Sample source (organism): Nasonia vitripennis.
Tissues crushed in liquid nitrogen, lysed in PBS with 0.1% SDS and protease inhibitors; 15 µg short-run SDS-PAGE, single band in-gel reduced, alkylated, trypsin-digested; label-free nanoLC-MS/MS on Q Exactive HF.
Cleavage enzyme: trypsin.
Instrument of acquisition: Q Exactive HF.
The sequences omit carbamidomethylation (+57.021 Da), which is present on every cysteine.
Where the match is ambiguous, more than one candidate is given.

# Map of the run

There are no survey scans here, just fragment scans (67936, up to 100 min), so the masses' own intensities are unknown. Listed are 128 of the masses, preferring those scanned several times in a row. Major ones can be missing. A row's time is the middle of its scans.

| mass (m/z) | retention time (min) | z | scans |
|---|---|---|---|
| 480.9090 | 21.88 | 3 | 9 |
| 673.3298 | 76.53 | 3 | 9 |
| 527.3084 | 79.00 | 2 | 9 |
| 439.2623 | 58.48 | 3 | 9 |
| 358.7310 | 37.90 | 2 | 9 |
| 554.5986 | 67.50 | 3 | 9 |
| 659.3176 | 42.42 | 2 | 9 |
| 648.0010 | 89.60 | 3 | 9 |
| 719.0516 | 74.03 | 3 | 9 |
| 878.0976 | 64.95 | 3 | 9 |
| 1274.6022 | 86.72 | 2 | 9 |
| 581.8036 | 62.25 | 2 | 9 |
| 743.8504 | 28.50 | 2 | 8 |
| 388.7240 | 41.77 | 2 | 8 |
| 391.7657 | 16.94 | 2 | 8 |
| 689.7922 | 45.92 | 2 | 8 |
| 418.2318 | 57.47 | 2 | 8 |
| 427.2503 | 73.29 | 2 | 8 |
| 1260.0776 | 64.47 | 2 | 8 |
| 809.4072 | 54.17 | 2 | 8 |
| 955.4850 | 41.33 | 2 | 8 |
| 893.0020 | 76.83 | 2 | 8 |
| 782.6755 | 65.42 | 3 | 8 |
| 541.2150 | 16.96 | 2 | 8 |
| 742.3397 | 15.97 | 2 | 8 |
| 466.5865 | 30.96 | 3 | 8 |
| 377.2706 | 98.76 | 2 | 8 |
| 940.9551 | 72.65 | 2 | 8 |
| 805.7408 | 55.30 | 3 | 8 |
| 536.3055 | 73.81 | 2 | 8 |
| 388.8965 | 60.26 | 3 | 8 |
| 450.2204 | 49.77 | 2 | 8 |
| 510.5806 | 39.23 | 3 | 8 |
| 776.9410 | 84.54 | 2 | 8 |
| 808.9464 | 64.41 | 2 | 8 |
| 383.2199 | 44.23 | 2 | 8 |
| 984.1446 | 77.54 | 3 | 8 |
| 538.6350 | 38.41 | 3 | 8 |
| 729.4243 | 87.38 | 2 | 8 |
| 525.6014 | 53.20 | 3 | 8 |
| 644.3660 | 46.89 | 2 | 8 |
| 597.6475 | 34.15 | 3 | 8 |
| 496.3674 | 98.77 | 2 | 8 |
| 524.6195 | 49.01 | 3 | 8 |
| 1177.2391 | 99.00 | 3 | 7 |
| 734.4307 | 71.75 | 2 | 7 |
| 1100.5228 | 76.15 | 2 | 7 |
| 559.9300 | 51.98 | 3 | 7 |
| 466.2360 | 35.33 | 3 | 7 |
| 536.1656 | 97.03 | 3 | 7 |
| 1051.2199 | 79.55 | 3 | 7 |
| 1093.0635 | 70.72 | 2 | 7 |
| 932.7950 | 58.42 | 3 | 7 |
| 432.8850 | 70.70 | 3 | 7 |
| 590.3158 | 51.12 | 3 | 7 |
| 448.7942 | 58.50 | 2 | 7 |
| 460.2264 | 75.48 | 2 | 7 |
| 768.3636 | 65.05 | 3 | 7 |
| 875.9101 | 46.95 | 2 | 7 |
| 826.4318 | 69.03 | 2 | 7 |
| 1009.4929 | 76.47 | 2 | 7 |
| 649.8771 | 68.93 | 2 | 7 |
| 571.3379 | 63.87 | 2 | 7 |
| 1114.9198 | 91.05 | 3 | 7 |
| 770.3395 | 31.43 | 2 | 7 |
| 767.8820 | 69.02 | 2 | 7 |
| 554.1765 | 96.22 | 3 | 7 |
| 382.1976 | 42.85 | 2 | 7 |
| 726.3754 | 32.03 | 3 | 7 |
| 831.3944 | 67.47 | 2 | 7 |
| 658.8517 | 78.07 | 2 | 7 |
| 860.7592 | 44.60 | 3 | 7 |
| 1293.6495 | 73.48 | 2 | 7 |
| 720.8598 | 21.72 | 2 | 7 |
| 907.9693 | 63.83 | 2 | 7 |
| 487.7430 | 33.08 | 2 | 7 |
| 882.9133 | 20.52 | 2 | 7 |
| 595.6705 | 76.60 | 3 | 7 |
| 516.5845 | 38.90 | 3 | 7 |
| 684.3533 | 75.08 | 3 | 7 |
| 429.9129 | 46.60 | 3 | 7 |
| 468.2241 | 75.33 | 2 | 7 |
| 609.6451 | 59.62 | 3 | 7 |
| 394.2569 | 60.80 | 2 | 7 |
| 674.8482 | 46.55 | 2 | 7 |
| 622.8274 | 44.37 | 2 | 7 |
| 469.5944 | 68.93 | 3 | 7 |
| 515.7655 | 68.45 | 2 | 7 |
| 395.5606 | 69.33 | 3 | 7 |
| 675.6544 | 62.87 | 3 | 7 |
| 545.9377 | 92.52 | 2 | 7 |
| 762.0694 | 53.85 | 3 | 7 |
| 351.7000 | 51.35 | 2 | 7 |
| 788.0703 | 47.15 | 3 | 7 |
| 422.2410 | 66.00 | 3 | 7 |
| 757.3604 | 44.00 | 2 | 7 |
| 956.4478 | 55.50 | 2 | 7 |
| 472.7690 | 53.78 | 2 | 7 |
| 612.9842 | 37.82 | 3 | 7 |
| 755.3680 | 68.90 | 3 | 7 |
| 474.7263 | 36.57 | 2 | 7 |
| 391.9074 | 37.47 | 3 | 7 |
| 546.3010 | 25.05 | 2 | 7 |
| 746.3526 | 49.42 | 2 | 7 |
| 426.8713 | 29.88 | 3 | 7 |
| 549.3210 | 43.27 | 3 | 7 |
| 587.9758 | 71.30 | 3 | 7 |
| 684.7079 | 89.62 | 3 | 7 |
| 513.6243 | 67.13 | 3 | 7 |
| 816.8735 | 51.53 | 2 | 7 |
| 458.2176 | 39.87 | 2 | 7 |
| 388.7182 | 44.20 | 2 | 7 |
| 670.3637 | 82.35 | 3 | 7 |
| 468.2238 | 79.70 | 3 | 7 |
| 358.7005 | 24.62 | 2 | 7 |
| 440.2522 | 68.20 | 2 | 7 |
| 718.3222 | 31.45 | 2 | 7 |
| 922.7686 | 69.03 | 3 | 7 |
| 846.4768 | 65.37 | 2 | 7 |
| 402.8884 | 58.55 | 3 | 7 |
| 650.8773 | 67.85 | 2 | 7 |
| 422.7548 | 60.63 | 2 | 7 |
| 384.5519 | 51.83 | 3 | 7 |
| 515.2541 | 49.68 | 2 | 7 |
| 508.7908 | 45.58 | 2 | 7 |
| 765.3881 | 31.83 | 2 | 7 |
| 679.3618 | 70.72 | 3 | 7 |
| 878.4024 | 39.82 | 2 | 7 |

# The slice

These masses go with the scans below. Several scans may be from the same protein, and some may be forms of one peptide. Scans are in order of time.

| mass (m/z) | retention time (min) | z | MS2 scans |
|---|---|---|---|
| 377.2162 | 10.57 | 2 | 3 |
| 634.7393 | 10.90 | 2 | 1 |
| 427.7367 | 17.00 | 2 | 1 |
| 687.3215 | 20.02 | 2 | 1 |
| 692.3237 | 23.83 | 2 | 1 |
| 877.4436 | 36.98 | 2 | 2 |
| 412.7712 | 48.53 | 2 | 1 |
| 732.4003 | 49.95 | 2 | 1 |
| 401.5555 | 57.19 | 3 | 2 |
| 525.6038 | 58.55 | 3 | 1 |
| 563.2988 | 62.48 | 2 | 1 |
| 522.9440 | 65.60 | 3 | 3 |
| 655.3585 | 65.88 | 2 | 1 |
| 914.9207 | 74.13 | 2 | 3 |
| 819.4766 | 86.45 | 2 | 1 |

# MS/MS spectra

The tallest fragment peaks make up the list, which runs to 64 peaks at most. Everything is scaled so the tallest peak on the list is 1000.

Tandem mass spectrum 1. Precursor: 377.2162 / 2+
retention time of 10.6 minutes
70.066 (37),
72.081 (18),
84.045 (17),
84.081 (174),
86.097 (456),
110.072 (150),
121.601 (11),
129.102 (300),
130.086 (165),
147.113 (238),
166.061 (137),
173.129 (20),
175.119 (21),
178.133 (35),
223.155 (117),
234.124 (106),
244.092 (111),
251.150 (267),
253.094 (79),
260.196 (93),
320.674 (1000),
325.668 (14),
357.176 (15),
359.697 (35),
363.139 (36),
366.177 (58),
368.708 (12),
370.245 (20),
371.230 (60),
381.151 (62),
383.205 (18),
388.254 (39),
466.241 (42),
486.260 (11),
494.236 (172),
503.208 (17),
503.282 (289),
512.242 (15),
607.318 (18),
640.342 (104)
Best candidate: unassigned

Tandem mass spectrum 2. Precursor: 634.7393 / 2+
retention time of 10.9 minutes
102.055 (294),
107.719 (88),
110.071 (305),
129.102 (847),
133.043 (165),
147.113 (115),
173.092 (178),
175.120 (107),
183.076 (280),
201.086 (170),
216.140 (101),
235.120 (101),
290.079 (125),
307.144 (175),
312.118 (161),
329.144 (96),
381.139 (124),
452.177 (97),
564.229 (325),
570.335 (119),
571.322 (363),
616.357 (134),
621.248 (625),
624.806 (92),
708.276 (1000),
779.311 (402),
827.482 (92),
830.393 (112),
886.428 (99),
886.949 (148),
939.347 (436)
Best candidate: EAECASGPCCK - 99%
Protein: Uncharacterized protein (A0A7M7Q7P3)
Peak identities:
102.055 (294) a1,
107.719 (88) unknown,
110.071 (305) unknown,
129.102 (847) y1-H2O,
133.043 (165) imm C(cam),
147.113 (115) y1,
173.092 (178) a2,
175.120 (107) unknown,
183.076 (280) b2-H2O,
201.086 (170) b2,
216.140 (101) unknown,
235.120 (101) unknown,
290.079 (125) internal EC,
307.144 (175) y2,
312.118 (161) b3-H2O,
329.144 (96) unknown,
381.139 (124) unknown,
452.177 (97) unknown,
564.229 (325) y4,
570.335 (119) unknown,
571.322 (363) unknown,
616.357 (134) unknown,
621.248 (625) y5,
624.806 (92) unknown,
708.276 (1000) y6,
779.311 (402) y7,
827.482 (92) unknown,
830.393 (112) unknown,
886.428 (99) unknown,
886.949 (148) unknown,
939.347 (436) y8

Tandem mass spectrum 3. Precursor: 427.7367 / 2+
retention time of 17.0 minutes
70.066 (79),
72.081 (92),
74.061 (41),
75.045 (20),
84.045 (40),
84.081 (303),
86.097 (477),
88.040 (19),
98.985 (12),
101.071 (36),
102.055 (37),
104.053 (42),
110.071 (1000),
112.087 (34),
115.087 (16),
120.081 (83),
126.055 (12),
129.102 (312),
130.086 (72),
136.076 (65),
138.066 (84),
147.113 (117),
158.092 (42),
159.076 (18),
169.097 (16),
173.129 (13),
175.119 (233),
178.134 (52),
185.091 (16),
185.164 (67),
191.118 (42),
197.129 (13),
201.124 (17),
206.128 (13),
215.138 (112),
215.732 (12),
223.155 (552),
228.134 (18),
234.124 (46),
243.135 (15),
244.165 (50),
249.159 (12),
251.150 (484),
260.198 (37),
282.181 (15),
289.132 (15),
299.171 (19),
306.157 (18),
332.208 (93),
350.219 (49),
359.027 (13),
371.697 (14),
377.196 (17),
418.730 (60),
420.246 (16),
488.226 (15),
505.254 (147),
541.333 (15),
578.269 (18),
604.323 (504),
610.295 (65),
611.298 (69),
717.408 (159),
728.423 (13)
Best candidate: HLVQAMR - 99%
Protein: PCI domain-containing protein (100114055, A0A7M7G7B9)
Peak identities:
70.066 (79) unknown,
72.081 (92) imm V,
74.061 (41) unknown,
75.045 (20) unknown,
84.045 (40) imm Q-NH3,
84.081 (303) unknown,
86.097 (477) imm L/I,
88.040 (19) unknown,
98.985 (12) unknown,
101.071 (36) imm Q,
102.055 (37) unknown,
104.053 (42) imm M,
110.071 (1000) imm H,
112.087 (34) imm R-NH3,
115.087 (16) unknown,
120.081 (83) unknown,
126.055 (12) unknown,
129.102 (312) unknown,
130.086 (72) unknown,
136.076 (65) unknown,
138.066 (84) unknown,
147.113 (117) unknown,
158.092 (42) y1-NH3,
159.076 (18) unknown,
169.097 (16) unknown,
173.129 (13) unknown,
175.119 (233) y1,
178.134 (52) unknown,
185.091 (16) unknown,
185.164 (67) unknown,
191.118 (42) unknown,
197.129 (13) unknown,
201.124 (17) unknown,
206.128 (13) unknown,
215.138 (112) unknown,
215.732 (12) unknown,
223.155 (552) a2,
228.134 (18) internal VQ,
234.124 (46) unknown,
243.135 (15) unknown,
244.165 (50) unknown,
249.159 (12) unknown,
251.150 (484) b2,
260.198 (37) unknown,
282.181 (15) unknown,
289.132 (15) y2-NH3,
299.171 (19) internal VQA,
306.157 (18) y2,
332.208 (93) b3-H2O,
350.219 (49) b3,
359.027 (13) unknown,
371.697 (14) unknown,
377.196 (17) y3,
418.730 (60) prec-H2O 2+,
420.246 (16) unknown,
488.226 (15) y4-NH3,
505.254 (147) y4,
541.333 (15) unknown,
578.269 (18) unknown,
604.323 (504) y5,
610.295 (65) unknown,
611.298 (69) unknown,
717.408 (159) y6,
728.423 (13) unknown

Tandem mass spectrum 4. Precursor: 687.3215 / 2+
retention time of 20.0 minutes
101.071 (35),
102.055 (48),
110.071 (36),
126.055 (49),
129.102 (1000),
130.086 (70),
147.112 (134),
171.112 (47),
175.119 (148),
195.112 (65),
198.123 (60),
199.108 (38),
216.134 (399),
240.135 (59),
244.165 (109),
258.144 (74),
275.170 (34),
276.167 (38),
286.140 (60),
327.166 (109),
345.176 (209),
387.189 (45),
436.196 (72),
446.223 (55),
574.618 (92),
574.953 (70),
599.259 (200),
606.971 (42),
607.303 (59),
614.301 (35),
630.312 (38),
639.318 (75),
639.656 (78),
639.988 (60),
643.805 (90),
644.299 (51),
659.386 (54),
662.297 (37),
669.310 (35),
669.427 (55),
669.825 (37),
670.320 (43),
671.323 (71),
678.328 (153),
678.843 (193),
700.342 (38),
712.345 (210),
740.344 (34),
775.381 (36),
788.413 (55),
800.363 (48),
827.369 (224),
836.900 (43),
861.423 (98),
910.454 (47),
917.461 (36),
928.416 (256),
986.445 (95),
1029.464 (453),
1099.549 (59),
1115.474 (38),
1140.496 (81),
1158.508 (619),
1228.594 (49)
Best candidate: SKETTDIYCTR - 99%
Protein: PCI domain-containing protein (100114055, A0A7M7G7B9)
Peak identities:
101.071 (35) unknown,
102.055 (48) imm E,
110.071 (36) unknown,
126.055 (49) unknown,
129.102 (1000) unknown,
130.086 (70) unknown,
147.112 (134) unknown,
171.112 (47) unknown,
175.119 (148) y1,
195.112 (65) unknown,
198.123 (60) b2-H2O,
199.108 (38) b2-NH3,
216.134 (399) b2,
240.135 (59) internal KE-H2O,
244.165 (109) unknown,
258.144 (74) internal KE,
275.170 (34) unknown,
276.167 (38) y2,
286.140 (60) unknown,
327.166 (109) b3-H2O,
345.176 (209) b3,
387.189 (45) unknown,
436.196 (72) y3,
446.223 (55) b4,
574.618 (92) unknown,
574.953 (70) unknown,
599.259 (200) y4,
606.971 (42) unknown,
607.303 (59) unknown,
614.301 (35) unknown,
630.312 (38) unknown,
639.318 (75) unknown,
639.656 (78) unknown,
639.988 (60) unknown,
643.805 (90) y10 2+,
644.299 (51) unknown,
659.386 (54) unknown,
662.297 (37) b6,
669.310 (35) unknown,
669.427 (55) unknown,
669.825 (37) unknown,
670.320 (43) unknown,
671.323 (71) unknown,
678.328 (153) unknown,
678.843 (193) unknown,
700.342 (38) unknown,
712.345 (210) y5,
740.344 (34) unknown,
775.381 (36) b7,
788.413 (55) unknown,
800.363 (48) unknown,
827.369 (224) y6,
836.900 (43) unknown,
861.423 (98) unknown,
910.454 (47) unknown,
917.461 (36) unknown,
928.416 (256) y7,
986.445 (95) unknown,
1029.464 (453) y8,
1099.549 (59) unknown,
1115.474 (38) unknown,
1140.496 (81) y9-H2O,
1158.508 (619) y9,
1228.594 (49) unknown

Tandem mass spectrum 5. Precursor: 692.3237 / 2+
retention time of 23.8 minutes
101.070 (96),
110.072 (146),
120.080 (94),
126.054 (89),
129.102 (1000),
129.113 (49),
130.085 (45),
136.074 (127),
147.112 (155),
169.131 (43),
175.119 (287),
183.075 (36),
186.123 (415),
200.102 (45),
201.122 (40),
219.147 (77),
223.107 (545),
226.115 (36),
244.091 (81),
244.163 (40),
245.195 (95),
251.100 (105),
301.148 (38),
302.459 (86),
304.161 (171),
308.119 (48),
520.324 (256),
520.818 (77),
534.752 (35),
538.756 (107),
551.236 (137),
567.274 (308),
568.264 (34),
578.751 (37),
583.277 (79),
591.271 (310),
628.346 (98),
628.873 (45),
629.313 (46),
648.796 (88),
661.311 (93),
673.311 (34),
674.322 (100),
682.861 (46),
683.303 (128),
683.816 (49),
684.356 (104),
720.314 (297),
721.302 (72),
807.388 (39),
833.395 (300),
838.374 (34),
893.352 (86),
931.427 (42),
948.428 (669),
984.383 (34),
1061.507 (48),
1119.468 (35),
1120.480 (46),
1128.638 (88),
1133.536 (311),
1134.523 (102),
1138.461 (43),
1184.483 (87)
Best candidate: SYGKDLESAEER - 99%
Protein: PCI domain-containing protein (100114055, A0A7M7G7B9)
Peak identities:
101.070 (96) unknown,
110.072 (146) unknown,
120.080 (94) unknown,
126.054 (89) unknown,
129.102 (1000) unknown,
129.113 (49) imm R,
130.085 (45) unknown,
136.074 (127) imm Y,
147.112 (155) unknown,
169.131 (43) unknown,
175.119 (287) y1,
183.075 (36) unknown,
186.123 (415) internal GK,
200.102 (45) unknown,
201.122 (40) unknown,
219.147 (77) unknown,
223.107 (545) a2,
226.115 (36) unknown,
244.091 (81) unknown,
244.163 (40) unknown,
245.195 (95) unknown,
251.100 (105) b2,
301.148 (38) internal GKD,
302.459 (86) unknown,
304.161 (171) y2,
308.119 (48) b3,
520.324 (256) unknown,
520.818 (77) unknown,
534.752 (35) unknown,
538.756 (107) y9 2+,
551.236 (137) b5,
567.274 (308) y10 2+,
568.264 (34) unknown,
578.751 (37) unknown,
583.277 (79) unknown,
591.271 (310) y5,
628.346 (98) unknown,
628.873 (45) unknown,
629.313 (46) unknown,
648.796 (88) y11 2+,
661.311 (93) unknown,
673.311 (34) unknown,
674.322 (100) unknown,
682.861 (46) unknown,
683.303 (128) prec-H2O 2+,
683.816 (49) prec-NH3 2+,
684.356 (104) unknown,
720.314 (297) y6,
721.302 (72) unknown,
807.388 (39) unknown,
833.395 (300) y7,
838.374 (34) unknown,
893.352 (86) unknown,
931.427 (42) unknown,
948.428 (669) y8,
984.383 (34) unknown,
1061.507 (48) unknown,
1119.468 (35) unknown,
1120.480 (46) unknown,
1128.638 (88) unknown,
1133.536 (311) y10,
1134.523 (102) unknown,
1138.461 (43) unknown,
1184.483 (87) unknown

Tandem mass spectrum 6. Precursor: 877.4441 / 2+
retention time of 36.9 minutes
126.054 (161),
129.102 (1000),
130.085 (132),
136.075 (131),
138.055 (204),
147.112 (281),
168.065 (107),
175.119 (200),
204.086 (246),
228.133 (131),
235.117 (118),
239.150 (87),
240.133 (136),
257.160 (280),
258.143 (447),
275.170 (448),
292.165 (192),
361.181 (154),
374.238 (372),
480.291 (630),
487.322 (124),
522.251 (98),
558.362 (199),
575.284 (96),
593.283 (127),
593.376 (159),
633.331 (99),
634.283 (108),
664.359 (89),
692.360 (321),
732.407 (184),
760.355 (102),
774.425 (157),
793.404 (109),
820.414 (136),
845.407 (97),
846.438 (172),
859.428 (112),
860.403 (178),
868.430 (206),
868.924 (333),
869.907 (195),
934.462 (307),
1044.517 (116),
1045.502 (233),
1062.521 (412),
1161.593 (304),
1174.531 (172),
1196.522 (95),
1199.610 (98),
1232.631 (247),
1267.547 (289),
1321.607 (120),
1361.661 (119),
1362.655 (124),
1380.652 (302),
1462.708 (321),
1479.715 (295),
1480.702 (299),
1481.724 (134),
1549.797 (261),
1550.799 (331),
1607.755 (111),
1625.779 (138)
Best candidate: KYTEAVQCSEALVQK - 99%
Protein: PCI domain-containing protein (100114055, A0A7M7G7B9)
Peak identities:
126.054 (161) unknown,
129.102 (1000) y1-H2O,
130.085 (132) y1-NH3,
136.075 (131) imm Y,
138.055 (204) unknown,
147.112 (281) y1,
168.065 (107) unknown,
175.119 (200) unknown,
204.086 (246) unknown,
228.133 (131) internal VQ,
235.117 (118) unknown,
239.150 (87) unknown,
240.133 (136) unknown,
257.160 (280) y2-H2O,
258.143 (447) y2-NH3,
275.170 (448) y2,
292.165 (192) b2,
361.181 (154) unknown,
374.238 (372) y3,
480.291 (630) unknown,
487.322 (124) y4,
522.251 (98) b4,
558.362 (199) y5,
575.284 (96) b5-H2O,
593.283 (127) b5,
593.376 (159) unknown,
633.331 (99) unknown,
634.283 (108) b11 2+,
664.359 (89) a6,
692.360 (321) b6,
732.407 (184) unknown,
760.355 (102) unknown,
774.425 (157) y7,
793.404 (109) unknown,
820.414 (136) b7,
845.407 (97) unknown,
846.438 (172) unknown,
859.428 (112) unknown,
860.403 (178) unknown,
868.430 (206) prec-H2O 2+,
868.924 (333) prec-NH3 2+,
869.907 (195) unknown,
934.462 (307) y8,
1044.517 (116) y9-H2O,
1045.502 (233) y9-NH3,
1062.521 (412) y9,
1161.593 (304) y10,
1174.531 (172) unknown,
1196.522 (95) b10,
1199.610 (98) unknown,
1232.631 (247) y11,
1267.547 (289) b11,
1321.607 (120) unknown,
1361.661 (119) y12,
1362.655 (124) b12-H2O,
1380.652 (302) b12,
1462.708 (321) y13,
1479.715 (295) b13,
1480.702 (299) unknown,
1481.724 (134) unknown,
1549.797 (261) unknown,
1550.799 (331) unknown,
1607.755 (111) b14,
1625.779 (138) y14

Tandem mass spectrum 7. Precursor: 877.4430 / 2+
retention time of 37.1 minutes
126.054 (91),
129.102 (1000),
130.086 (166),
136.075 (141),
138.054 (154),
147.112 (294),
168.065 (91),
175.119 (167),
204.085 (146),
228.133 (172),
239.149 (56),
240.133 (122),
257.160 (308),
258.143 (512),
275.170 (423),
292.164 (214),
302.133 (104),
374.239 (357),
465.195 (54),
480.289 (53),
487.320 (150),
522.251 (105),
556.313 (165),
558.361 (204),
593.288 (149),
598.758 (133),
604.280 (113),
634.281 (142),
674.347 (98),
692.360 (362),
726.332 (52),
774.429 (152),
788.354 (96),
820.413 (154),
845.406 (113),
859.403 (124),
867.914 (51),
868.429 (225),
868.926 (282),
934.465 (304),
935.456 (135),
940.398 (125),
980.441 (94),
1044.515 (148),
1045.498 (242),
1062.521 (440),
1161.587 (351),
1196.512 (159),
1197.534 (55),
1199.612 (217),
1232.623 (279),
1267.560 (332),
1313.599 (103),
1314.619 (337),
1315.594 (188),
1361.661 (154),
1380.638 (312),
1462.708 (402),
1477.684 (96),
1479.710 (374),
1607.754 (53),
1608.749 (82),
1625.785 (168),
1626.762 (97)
Same precursor as scan 6 and at about the same time. Recurring here: that scan's y7, y8, y9, y10, y11, y12, y13 and y14.
Best candidate: KYTEAVQCSEALVQK - 99%
Protein: PCI domain-containing protein (100114055, A0A7M7G7B9)
Peak identities:
126.054 (91) unknown,
129.102 (1000) y1-H2O,
130.086 (166) y1-NH3,
136.075 (141) imm Y,
138.054 (154) unknown,
147.112 (294) y1,
168.065 (91) unknown,
175.119 (167) unknown,
204.085 (146) unknown,
228.133 (172) internal VQ,
239.149 (56) unknown,
240.133 (122) unknown,
257.160 (308) y2-H2O,
258.143 (512) y2-NH3,
275.170 (423) y2,
292.164 (214) b2,
302.133 (104) internal TEA,
374.239 (357) y3,
465.195 (54) internal YTEA,
480.289 (53) unknown,
487.320 (150) y4,
522.251 (105) b4,
556.313 (165) unknown,
558.361 (204) y5,
593.288 (149) b5,
598.758 (133) b10 2+,
604.280 (113) unknown,
634.281 (142) b11 2+,
674.347 (98) b6-H2O,
692.360 (362) b6,
726.332 (52) unknown,
774.429 (152) y7,
788.354 (96) unknown,
820.413 (154) b7,
845.406 (113) unknown,
859.403 (124) unknown,
867.914 (51) unknown,
868.429 (225) prec-H2O 2+,
868.926 (282) prec-NH3 2+,
934.465 (304) y8,
935.456 (135) unknown,
940.398 (125) unknown,
980.441 (94) b8,
1044.515 (148) y9-H2O,
1045.498 (242) y9-NH3,
1062.521 (440) y9,
1161.587 (351) y10,
1196.512 (159) b10,
1197.534 (55) unknown,
1199.612 (217) unknown,
1232.623 (279) y11,
1267.560 (332) b11,
1313.599 (103) unknown,
1314.619 (337) unknown,
1315.594 (188) unknown,
1361.661 (154) y12,
1380.638 (312) b12,
1462.708 (402) y13,
1477.684 (96) unknown,
1479.710 (374) b13,
1607.754 (53) b14,
1608.749 (82) y14-NH3,
1625.785 (168) y14,
1626.762 (97) unknown

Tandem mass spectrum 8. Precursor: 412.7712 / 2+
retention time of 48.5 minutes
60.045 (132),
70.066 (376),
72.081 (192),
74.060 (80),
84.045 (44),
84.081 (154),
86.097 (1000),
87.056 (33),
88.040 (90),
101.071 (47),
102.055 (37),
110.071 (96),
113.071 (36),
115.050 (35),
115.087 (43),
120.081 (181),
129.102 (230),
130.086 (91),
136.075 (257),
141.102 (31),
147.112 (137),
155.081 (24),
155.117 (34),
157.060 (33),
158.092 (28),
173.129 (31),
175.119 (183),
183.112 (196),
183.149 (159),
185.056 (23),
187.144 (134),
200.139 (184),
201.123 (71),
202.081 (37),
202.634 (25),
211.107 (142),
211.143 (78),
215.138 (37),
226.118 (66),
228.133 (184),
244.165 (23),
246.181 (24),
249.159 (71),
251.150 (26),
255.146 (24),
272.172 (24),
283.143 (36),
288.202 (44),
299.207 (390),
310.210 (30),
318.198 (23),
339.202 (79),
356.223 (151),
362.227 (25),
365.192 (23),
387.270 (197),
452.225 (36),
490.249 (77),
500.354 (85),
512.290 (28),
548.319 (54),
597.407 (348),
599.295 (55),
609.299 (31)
Best candidate: LNPIVLR - 75% / LNPLVLR - 15%
Protein: PCI domain-containing protein (100114055, A0A7M7G7B9)
Peak identities, taking the likeliest candidate:
60.045 (132) unknown,
70.066 (376) imm P,
72.081 (192) imm V,
74.060 (80) unknown,
84.045 (44) unknown,
84.081 (154) unknown,
86.097 (1000) imm L/I,
87.056 (33) imm N,
88.040 (90) unknown,
101.071 (47) unknown,
102.055 (37) unknown,
110.071 (96) unknown,
113.071 (36) unknown,
115.050 (35) unknown,
115.087 (43) unknown,
120.081 (181) unknown,
129.102 (230) unknown,
130.086 (91) unknown,
136.075 (257) unknown,
141.102 (31) unknown,
147.112 (137) unknown,
155.081 (24) unknown,
155.117 (34) unknown,
157.060 (33) unknown,
158.092 (28) y1-NH3,
173.129 (31) unknown,
175.119 (183) y1,
183.112 (196) unknown,
183.149 (159) internal PI-CO,
185.056 (23) unknown,
187.144 (134) unknown,
200.139 (184) a2,
201.123 (71) unknown,
202.081 (37) unknown,
202.634 (25) unknown,
211.107 (142) b2-NH3,
211.143 (78) internal PI,
215.138 (37) unknown,
226.118 (66) unknown,
228.133 (184) b2,
244.165 (23) unknown,
246.181 (24) unknown,
249.159 (71) unknown,
251.150 (26) unknown,
255.146 (24) unknown,
272.172 (24) unknown,
283.143 (36) unknown,
288.202 (44) y2,
299.207 (390) y5 2+,
310.210 (30) internal PIV,
318.198 (23) unknown,
339.202 (79) unknown,
356.223 (151) unknown,
362.227 (25) unknown,
365.192 (23) unknown,
387.270 (197) y3,
452.225 (36) unknown,
490.249 (77) unknown,
500.354 (85) y4,
512.290 (28) unknown,
548.319 (54) unknown,
597.407 (348) y5,
599.295 (55) unknown,
609.299 (31) unknown

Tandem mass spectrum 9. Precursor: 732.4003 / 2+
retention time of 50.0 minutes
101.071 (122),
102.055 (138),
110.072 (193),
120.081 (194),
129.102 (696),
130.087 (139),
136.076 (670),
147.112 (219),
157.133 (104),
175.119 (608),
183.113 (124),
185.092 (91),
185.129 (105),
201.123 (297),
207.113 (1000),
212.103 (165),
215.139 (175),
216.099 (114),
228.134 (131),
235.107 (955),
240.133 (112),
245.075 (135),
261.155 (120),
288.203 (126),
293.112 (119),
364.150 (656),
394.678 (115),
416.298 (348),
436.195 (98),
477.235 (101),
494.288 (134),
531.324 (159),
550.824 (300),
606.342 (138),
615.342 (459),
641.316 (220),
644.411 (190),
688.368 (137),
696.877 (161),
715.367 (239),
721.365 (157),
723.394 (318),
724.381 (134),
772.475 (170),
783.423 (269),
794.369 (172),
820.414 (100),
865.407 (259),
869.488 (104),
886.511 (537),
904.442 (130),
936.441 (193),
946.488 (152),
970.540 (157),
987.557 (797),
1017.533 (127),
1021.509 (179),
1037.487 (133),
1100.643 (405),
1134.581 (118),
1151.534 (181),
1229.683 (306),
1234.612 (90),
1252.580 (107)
Best candidate: AYELTNQLDKIR - 90%
Protein: PCI domain-containing protein (100114055, A0A7M7G7B9)
Peak identities:
101.071 (122) imm Q,
102.055 (138) imm E,
110.072 (193) unknown,
120.081 (194) unknown,
129.102 (696) unknown,
130.087 (139) unknown,
136.076 (670) imm Y,
147.112 (219) unknown,
157.133 (104) unknown,
175.119 (608) y1,
183.113 (124) unknown,
185.092 (91) unknown,
185.129 (105) unknown,
201.123 (297) unknown,
207.113 (1000) a2,
212.103 (165) unknown,
215.139 (175) internal LT,
216.099 (114) internal TN,
228.134 (131) unknown,
235.107 (955) b2,
240.133 (112) unknown,
245.075 (135) unknown,
261.155 (120) unknown,
288.203 (126) y2,
293.112 (119) internal YE,
364.150 (656) b3,
394.678 (115) unknown,
416.298 (348) y3,
436.195 (98) unknown,
477.235 (101) b4,
494.288 (134) y8 2+,
531.324 (159) y4,
550.824 (300) y9 2+,
606.342 (138) y10-H2O 2+,
615.342 (459) y10 2+,
641.316 (220) unknown,
644.411 (190) y5,
688.368 (137) y11-NH3 2+,
696.877 (161) y11 2+,
715.367 (239) unknown,
721.365 (157) unknown,
723.394 (318) prec-H2O 2+,
724.381 (134) unknown,
772.475 (170) y6,
783.423 (269) unknown,
794.369 (172) unknown,
820.414 (100) unknown,
865.407 (259) unknown,
869.488 (104) y7-NH3,
886.511 (537) y7,
904.442 (130) unknown,
936.441 (193) unknown,
946.488 (152) unknown,
970.540 (157) y8-NH3,
987.557 (797) y8,
1017.533 (127) unknown,
1021.509 (179) unknown,
1037.487 (133) unknown,
1100.643 (405) y9,
1134.581 (118) unknown,
1151.534 (181) unknown,
1229.683 (306) y10,
1234.612 (90) unknown,
1252.580 (107) unknown

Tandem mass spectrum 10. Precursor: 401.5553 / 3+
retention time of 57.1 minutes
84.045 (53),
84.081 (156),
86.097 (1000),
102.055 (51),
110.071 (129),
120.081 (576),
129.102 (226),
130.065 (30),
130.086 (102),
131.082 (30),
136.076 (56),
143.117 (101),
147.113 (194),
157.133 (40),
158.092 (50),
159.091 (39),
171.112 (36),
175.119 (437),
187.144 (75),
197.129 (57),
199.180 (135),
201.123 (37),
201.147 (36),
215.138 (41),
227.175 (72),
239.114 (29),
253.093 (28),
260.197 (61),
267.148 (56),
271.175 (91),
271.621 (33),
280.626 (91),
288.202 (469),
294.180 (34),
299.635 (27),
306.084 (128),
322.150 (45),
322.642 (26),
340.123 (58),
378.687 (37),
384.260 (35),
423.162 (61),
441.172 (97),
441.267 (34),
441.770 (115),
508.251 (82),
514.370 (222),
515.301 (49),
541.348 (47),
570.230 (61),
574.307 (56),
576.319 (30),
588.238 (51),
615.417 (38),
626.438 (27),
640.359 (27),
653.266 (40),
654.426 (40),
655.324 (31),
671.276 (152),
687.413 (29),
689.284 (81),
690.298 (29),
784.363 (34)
Best candidate: SDHTFTLILR - 99%
Protein: PCI domain-containing protein (100114055, A0A7M7G7B9)
Peak identities:
84.045 (53) unknown,
84.081 (156) unknown,
86.097 (1000) imm L/I,
102.055 (51) unknown,
110.071 (129) imm H,
120.081 (576) imm F,
129.102 (226) unknown,
130.065 (30) unknown,
130.086 (102) unknown,
131.082 (30) unknown,
136.076 (56) unknown,
143.117 (101) unknown,
147.113 (194) unknown,
157.133 (40) unknown,
158.092 (50) y1-NH3,
159.091 (39) unknown,
171.112 (36) unknown,
175.119 (437) y1,
187.144 (75) internal TL-CO,
197.129 (57) internal TL-H2O,
199.180 (135) internal LI-CO,
201.123 (37) unknown,
201.147 (36) y3 2+,
215.138 (41) internal TL,
227.175 (72) internal LI,
239.114 (29) internal HT,
253.093 (28) internal DH,
260.197 (61) unknown,
267.148 (56) unknown,
271.175 (91) y2-NH3,
271.621 (33) unknown,
280.626 (91) unknown,
288.202 (469) y2,
294.180 (34) unknown,
299.635 (27) unknown,
306.084 (128) unknown,
322.150 (45) unknown,
322.642 (26) unknown,
340.123 (58) b3,
378.687 (37) unknown,
384.260 (35) y3-NH3,
423.162 (61) b4-H2O,
441.172 (97) b4,
441.267 (34) unknown,
441.770 (115) unknown,
508.251 (82) unknown,
514.370 (222) y4,
515.301 (49) unknown,
541.348 (47) unknown,
570.230 (61) b5-H2O,
574.307 (56) unknown,
576.319 (30) unknown,
588.238 (51) b5,
615.417 (38) y5,
626.438 (27) unknown,
640.359 (27) unknown,
653.266 (40) unknown,
654.426 (40) unknown,
655.324 (31) unknown,
671.276 (152) b6-H2O,
687.413 (29) unknown,
689.284 (81) b6,
690.298 (29) unknown,
784.363 (34) b7-H2O

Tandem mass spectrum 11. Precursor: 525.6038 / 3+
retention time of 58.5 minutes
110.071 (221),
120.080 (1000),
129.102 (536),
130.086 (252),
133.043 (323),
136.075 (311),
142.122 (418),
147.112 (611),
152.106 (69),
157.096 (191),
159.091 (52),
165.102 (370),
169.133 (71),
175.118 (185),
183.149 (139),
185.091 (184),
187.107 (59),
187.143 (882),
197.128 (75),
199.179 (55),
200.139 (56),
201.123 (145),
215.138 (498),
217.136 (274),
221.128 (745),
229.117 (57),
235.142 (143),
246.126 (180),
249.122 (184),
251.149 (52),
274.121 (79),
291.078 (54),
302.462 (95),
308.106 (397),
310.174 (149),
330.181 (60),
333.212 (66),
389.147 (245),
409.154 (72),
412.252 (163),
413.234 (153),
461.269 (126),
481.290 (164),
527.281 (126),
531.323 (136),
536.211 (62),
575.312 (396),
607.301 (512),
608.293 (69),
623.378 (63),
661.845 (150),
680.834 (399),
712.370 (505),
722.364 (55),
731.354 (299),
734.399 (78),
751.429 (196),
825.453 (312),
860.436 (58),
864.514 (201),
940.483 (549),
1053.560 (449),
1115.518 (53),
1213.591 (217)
Best candidate: ITFCLDLHNQSVK - 99%
Protein: PCI domain-containing protein (100114055, A0A7M7G7B9)
Peak identities:
110.071 (221) imm H,
120.080 (1000) imm F,
129.102 (536) y1-H2O,
130.086 (252) y1-NH3,
133.043 (323) imm C(cam),
136.075 (311) unknown,
142.122 (418) unknown,
147.112 (611) y1,
152.106 (69) unknown,
157.096 (191) unknown,
159.091 (52) unknown,
165.102 (370) unknown,
169.133 (71) unknown,
175.118 (185) unknown,
183.149 (139) unknown,
185.091 (184) unknown,
187.107 (59) internal SV,
187.143 (882) a2,
197.128 (75) b2-H2O,
199.179 (55) unknown,
200.139 (56) unknown,
201.123 (145) internal LD-CO,
215.138 (498) b2,
217.136 (274) unknown,
221.128 (745) internal TF-CO,
229.117 (57) internal LD,
235.142 (143) unknown,
246.126 (180) internal CL-CO,
249.122 (184) internal TF,
251.149 (52) internal LH,
274.121 (79) internal CL,
291.078 (54) unknown,
302.462 (95) unknown,
308.106 (397) internal FC,
310.174 (149) unknown,
330.181 (60) unknown,
333.212 (66) y3,
389.147 (245) internal CLD,
409.154 (72) internal TFC,
412.252 (163) unknown,
413.234 (153) y7 2+,
461.269 (126) y4,
481.290 (164) unknown,
527.281 (126) y9 2+,
531.323 (136) unknown,
536.211 (62) unknown,
575.312 (396) y5,
607.301 (512) y10 2+,
608.293 (69) unknown,
623.378 (63) unknown,
661.845 (150) unknown,
680.834 (399) y11 2+,
712.370 (505) y6,
722.364 (55) unknown,
731.354 (299) y12 2+,
734.399 (78) unknown,
751.429 (196) unknown,
825.453 (312) y7,
860.436 (58) unknown,
864.514 (201) unknown,
940.483 (549) y8,
1053.560 (449) y9,
1115.518 (53) unknown,
1213.591 (217) y10

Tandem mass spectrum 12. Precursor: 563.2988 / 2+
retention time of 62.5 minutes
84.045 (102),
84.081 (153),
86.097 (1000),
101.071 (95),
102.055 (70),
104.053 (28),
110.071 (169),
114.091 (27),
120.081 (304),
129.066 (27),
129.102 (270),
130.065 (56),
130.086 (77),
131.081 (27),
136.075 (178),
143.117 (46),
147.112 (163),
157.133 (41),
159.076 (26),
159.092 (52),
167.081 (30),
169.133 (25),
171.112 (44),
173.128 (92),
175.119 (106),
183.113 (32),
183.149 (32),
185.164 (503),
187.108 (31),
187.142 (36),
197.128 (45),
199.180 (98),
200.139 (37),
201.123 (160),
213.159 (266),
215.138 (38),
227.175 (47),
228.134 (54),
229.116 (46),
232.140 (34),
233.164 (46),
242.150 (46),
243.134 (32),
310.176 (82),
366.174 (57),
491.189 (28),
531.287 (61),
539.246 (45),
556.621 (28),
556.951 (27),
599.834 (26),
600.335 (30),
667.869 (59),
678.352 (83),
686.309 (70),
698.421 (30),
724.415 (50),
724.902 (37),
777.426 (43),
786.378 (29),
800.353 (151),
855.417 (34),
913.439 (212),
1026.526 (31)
Best candidate: VLLNFNDYK - 99%
Protein: Uncharacterized protein (A0A7M7Q7P3)
Peak identities:
84.045 (102) unknown,
84.081 (153) imm K-NH3,
86.097 (1000) imm L/I,
101.071 (95) unknown,
102.055 (70) unknown,
104.053 (28) unknown,
110.071 (169) unknown,
114.091 (27) unknown,
120.081 (304) imm F,
129.066 (27) unknown,
129.102 (270) y1-H2O,
130.065 (56) unknown,
130.086 (77) y1-NH3,
131.081 (27) unknown,
136.075 (178) imm Y,
143.117 (46) unknown,
147.112 (163) y1,
157.133 (41) unknown,
159.076 (26) unknown,
159.092 (52) unknown,
167.081 (30) unknown,
169.133 (25) unknown,
171.112 (44) unknown,
173.128 (92) unknown,
175.119 (106) unknown,
183.113 (32) unknown,
183.149 (32) unknown,
185.164 (503) a2,
187.108 (31) unknown,
187.142 (36) unknown,
197.128 (45) unknown,
199.180 (98) internal LL-CO,
200.139 (37) internal LN-CO,
201.123 (160) unknown,
213.159 (266) b2,
215.138 (38) unknown,
227.175 (47) internal LL,
228.134 (54) internal LN,
229.116 (46) unknown,
232.140 (34) unknown,
233.164 (46) unknown,
242.150 (46) unknown,
243.134 (32) unknown,
310.176 (82) y2,
366.174 (57) unknown,
491.189 (28) internal NFND,
531.287 (61) unknown,
539.246 (45) y4,
556.621 (28) unknown,
556.951 (27) unknown,
599.834 (26) unknown,
600.335 (30) unknown,
667.869 (59) unknown,
678.352 (83) unknown,
686.309 (70) y5,
698.421 (30) unknown,
724.415 (50) unknown,
724.902 (37) unknown,
777.426 (43) unknown,
786.378 (29) unknown,
800.353 (151) y6,
855.417 (34) unknown,
913.439 (212) y7,
1026.526 (31) y8

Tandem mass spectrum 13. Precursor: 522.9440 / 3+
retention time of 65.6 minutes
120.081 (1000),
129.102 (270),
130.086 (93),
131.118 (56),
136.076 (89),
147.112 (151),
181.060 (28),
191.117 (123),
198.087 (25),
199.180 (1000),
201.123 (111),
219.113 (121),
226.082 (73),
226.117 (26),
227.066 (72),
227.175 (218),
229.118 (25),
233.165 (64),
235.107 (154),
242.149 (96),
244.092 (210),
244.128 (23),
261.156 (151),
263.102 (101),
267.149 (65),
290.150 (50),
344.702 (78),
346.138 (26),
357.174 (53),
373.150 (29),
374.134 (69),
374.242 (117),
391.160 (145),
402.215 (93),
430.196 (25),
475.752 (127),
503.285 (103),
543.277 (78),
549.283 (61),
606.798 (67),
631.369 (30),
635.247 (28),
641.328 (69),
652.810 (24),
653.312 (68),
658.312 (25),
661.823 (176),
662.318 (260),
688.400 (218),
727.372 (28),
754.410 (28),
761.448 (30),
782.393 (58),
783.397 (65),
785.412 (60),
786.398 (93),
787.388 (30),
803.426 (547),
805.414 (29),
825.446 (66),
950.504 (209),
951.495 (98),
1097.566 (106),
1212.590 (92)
Best candidate: unknown

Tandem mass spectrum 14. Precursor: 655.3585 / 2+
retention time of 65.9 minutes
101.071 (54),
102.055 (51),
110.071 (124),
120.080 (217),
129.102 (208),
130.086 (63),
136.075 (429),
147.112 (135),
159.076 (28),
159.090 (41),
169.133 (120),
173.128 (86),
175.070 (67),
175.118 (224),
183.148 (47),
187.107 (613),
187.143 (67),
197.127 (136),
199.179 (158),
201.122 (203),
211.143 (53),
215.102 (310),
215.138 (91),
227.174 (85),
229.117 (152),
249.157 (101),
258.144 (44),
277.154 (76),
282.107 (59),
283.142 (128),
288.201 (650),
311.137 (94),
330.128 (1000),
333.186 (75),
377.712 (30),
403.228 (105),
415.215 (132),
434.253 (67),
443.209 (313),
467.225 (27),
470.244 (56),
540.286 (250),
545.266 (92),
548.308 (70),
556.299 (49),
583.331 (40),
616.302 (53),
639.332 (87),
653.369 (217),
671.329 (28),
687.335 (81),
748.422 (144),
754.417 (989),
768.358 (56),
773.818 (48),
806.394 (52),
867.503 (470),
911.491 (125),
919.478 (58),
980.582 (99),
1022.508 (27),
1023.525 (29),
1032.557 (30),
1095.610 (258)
Best candidate: DVDLITIHDLR - 99%
Protein: PCI domain-containing protein (100114055, A0A7M7G7B9)
Peak identities:
101.071 (54) unknown,
102.055 (51) unknown,
110.071 (124) imm H,
120.080 (217) unknown,
129.102 (208) unknown,
130.086 (63) unknown,
136.075 (429) unknown,
147.112 (135) unknown,
159.076 (28) unknown,
159.090 (41) unknown,
169.133 (120) unknown,
173.128 (86) unknown,
175.070 (67) unknown,
175.118 (224) y1,
183.148 (47) unknown,
187.107 (613) a2,
187.143 (67) internal IT-CO,
197.127 (136) internal IT-H2O,
199.179 (158) internal LI-CO,
201.122 (203) internal DL-CO,
211.143 (53) unknown,
215.102 (310) b2,
215.138 (91) internal IT,
227.174 (85) internal LI,
229.117 (152) internal DL,
249.157 (101) unknown,
258.144 (44) unknown,
277.154 (76) unknown,
282.107 (59) unknown,
283.142 (128) unknown,
288.201 (650) y2,
311.137 (94) unknown,
330.128 (1000) b3,
333.186 (75) unknown,
377.712 (30) y6 2+,
403.228 (105) y3,
415.215 (132) a4,
434.253 (67) y7 2+,
443.209 (313) b4,
467.225 (27) internal TIHD,
470.244 (56) unknown,
540.286 (250) y4,
545.266 (92) unknown,
548.308 (70) y9 2+,
556.299 (49) b5,
583.331 (40) unknown,
616.302 (53) unknown,
639.332 (87) b6-H2O,
653.369 (217) y5,
671.329 (28) unknown,
687.335 (81) unknown,
748.422 (144) unknown,
754.417 (989) y6,
768.358 (56) unknown,
773.818 (48) unknown,
806.394 (52) unknown,
867.503 (470) y7,
911.491 (125) unknown,
919.478 (58) unknown,
980.582 (99) y8,
1022.508 (27) b9,
1023.525 (29) unknown,
1032.557 (30) unknown,
1095.610 (258) y9

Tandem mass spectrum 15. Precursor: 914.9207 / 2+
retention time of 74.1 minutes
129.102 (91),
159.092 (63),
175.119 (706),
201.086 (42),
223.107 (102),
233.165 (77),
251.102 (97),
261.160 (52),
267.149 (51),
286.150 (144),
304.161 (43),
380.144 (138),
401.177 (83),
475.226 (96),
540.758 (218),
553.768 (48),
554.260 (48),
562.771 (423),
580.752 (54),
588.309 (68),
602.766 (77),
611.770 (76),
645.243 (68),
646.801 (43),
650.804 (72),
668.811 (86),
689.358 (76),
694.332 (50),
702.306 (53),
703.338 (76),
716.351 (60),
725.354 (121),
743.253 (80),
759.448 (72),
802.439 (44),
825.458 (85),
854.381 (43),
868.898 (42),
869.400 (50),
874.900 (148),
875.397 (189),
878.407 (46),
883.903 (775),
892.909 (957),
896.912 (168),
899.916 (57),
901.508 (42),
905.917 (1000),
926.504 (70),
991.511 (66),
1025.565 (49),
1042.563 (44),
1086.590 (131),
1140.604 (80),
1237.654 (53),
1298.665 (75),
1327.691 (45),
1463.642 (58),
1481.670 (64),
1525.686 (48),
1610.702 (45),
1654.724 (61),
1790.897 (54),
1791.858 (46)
Best candidate: no peptide assigned

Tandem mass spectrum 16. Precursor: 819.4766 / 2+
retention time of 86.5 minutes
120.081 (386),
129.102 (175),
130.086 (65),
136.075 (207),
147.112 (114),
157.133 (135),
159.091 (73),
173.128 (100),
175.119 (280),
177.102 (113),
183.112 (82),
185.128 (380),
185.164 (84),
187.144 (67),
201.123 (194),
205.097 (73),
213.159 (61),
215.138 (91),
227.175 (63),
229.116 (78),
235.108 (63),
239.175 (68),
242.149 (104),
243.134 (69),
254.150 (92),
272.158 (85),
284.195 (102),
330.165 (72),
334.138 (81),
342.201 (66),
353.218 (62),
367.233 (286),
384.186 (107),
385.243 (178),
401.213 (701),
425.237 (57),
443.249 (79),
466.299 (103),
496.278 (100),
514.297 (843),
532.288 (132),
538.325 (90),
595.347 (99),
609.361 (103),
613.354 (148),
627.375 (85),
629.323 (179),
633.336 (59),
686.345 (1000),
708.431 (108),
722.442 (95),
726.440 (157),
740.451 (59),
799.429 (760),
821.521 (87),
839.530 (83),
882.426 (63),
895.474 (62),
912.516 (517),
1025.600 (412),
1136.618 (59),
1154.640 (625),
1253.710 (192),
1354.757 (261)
Best candidate: LAVTVELLLGDIPER - 99%
Protein: PCI domain-containing protein (100114055, A0A7M7G7B9)
Peak identities:
120.081 (386) unknown,
129.102 (175) unknown,
130.086 (65) unknown,
136.075 (207) unknown,
147.112 (114) unknown,
157.133 (135) a2,
159.091 (73) unknown,
173.128 (100) internal VT-CO,
175.119 (280) y1,
177.102 (113) unknown,
183.112 (82) internal VT-H2O,
185.128 (380) b2,
185.164 (84) unknown,
187.144 (67) unknown,
201.123 (194) internal VT,
205.097 (73) unknown,
213.159 (61) unknown,
215.138 (91) internal EL-CO,
227.175 (63) internal LL,
229.116 (78) internal VE,
235.108 (63) unknown,
239.175 (68) unknown,
242.149 (104) unknown,
243.134 (69) internal EL,
254.150 (92) internal AVT-H2O,
272.158 (85) internal AVT,
284.195 (102) b3,
330.165 (72) internal TVE,
334.138 (81) unknown,
342.201 (66) internal VEL,
353.218 (62) unknown,
367.233 (286) b4-H2O,
384.186 (107) y3-NH3,
385.243 (178) b4,
401.213 (701) y3,
425.237 (57) unknown,
443.249 (79) internal TVEL,
466.299 (103) b5-H2O,
496.278 (100) unknown,
514.297 (843) y4,
532.288 (132) unknown,
538.325 (90) unknown,
595.347 (99) b6-H2O,
609.361 (103) unknown,
613.354 (148) b6,
627.375 (85) unknown,
629.323 (179) y5,
633.336 (59) unknown,
686.345 (1000) y6,
708.431 (108) b7-H2O,
722.442 (95) unknown,
726.440 (157) b7,
740.451 (59) unknown,
799.429 (760) y7,
821.521 (87) unknown,
839.530 (83) b8,
882.426 (63) unknown,
895.474 (62) unknown,
912.516 (517) y8,
1025.600 (412) y9,
1136.618 (59) unknown,
1154.640 (625) y10,
1253.710 (192) y11,
1354.757 (261) y12

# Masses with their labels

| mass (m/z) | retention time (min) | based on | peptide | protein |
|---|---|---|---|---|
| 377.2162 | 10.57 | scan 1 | unassigned | - |
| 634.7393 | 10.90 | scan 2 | EAECASGPCCK | Uncharacterized protein (A0A7M7Q7P3) |
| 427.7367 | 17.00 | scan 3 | HLVQAMR | PCI domain-containing protein (A0A7M7G7B9) |
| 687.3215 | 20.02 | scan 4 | SKETTDIYCTR | PCI domain-containing protein (A0A7M7G7B9) |
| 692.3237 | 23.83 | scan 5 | SYGKDLESAEER | PCI domain-containing protein (A0A7M7G7B9) |
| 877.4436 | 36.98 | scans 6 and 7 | KYTEAVQCSEALVQK | PCI domain-containing protein (A0A7M7G7B9) |
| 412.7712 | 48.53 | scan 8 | LNPIVLR (I or L uncertain) | PCI domain-containing protein (A0A7M7G7B9) |
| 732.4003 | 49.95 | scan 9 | AYELTNQLDKIR | PCI domain-containing protein (A0A7M7G7B9) |
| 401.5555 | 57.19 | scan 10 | SDHTFTLILR | PCI domain-containing protein (A0A7M7G7B9) |
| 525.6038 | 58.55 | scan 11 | ITFCLDLHNQSVK | PCI domain-containing protein (A0A7M7G7B9) |
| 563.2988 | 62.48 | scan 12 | VLLNFNDYK | Uncharacterized protein (A0A7M7Q7P3) |
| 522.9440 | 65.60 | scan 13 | unassigned | - |
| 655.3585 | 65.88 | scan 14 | DVDLITIHDLR | PCI domain-containing protein (A0A7M7G7B9) |
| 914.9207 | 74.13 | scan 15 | unassigned | - |
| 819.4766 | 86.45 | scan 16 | LAVTVELLLGDIPER | PCI domain-containing protein (A0A7M7G7B9) |

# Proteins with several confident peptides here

- Scans 2 and 12: 2 peptides of Uncharacterized protein (A0A7M7Q7P3). These scans cover residues 341-349 and 530-540 of its 888 residues.
- Scans 3, 4, 5, 6, 7, 8, 9, 10, 11, 14 and 16: 10 peptides of PCI domain-containing protein (100114055, A0A7M7G7B9). These scans cover residues 30-40, 72-78, 143-157, 180-191, 271-277, 294-308, 351-360, 423-433, 443-455 and 463-474 of its 497 residues.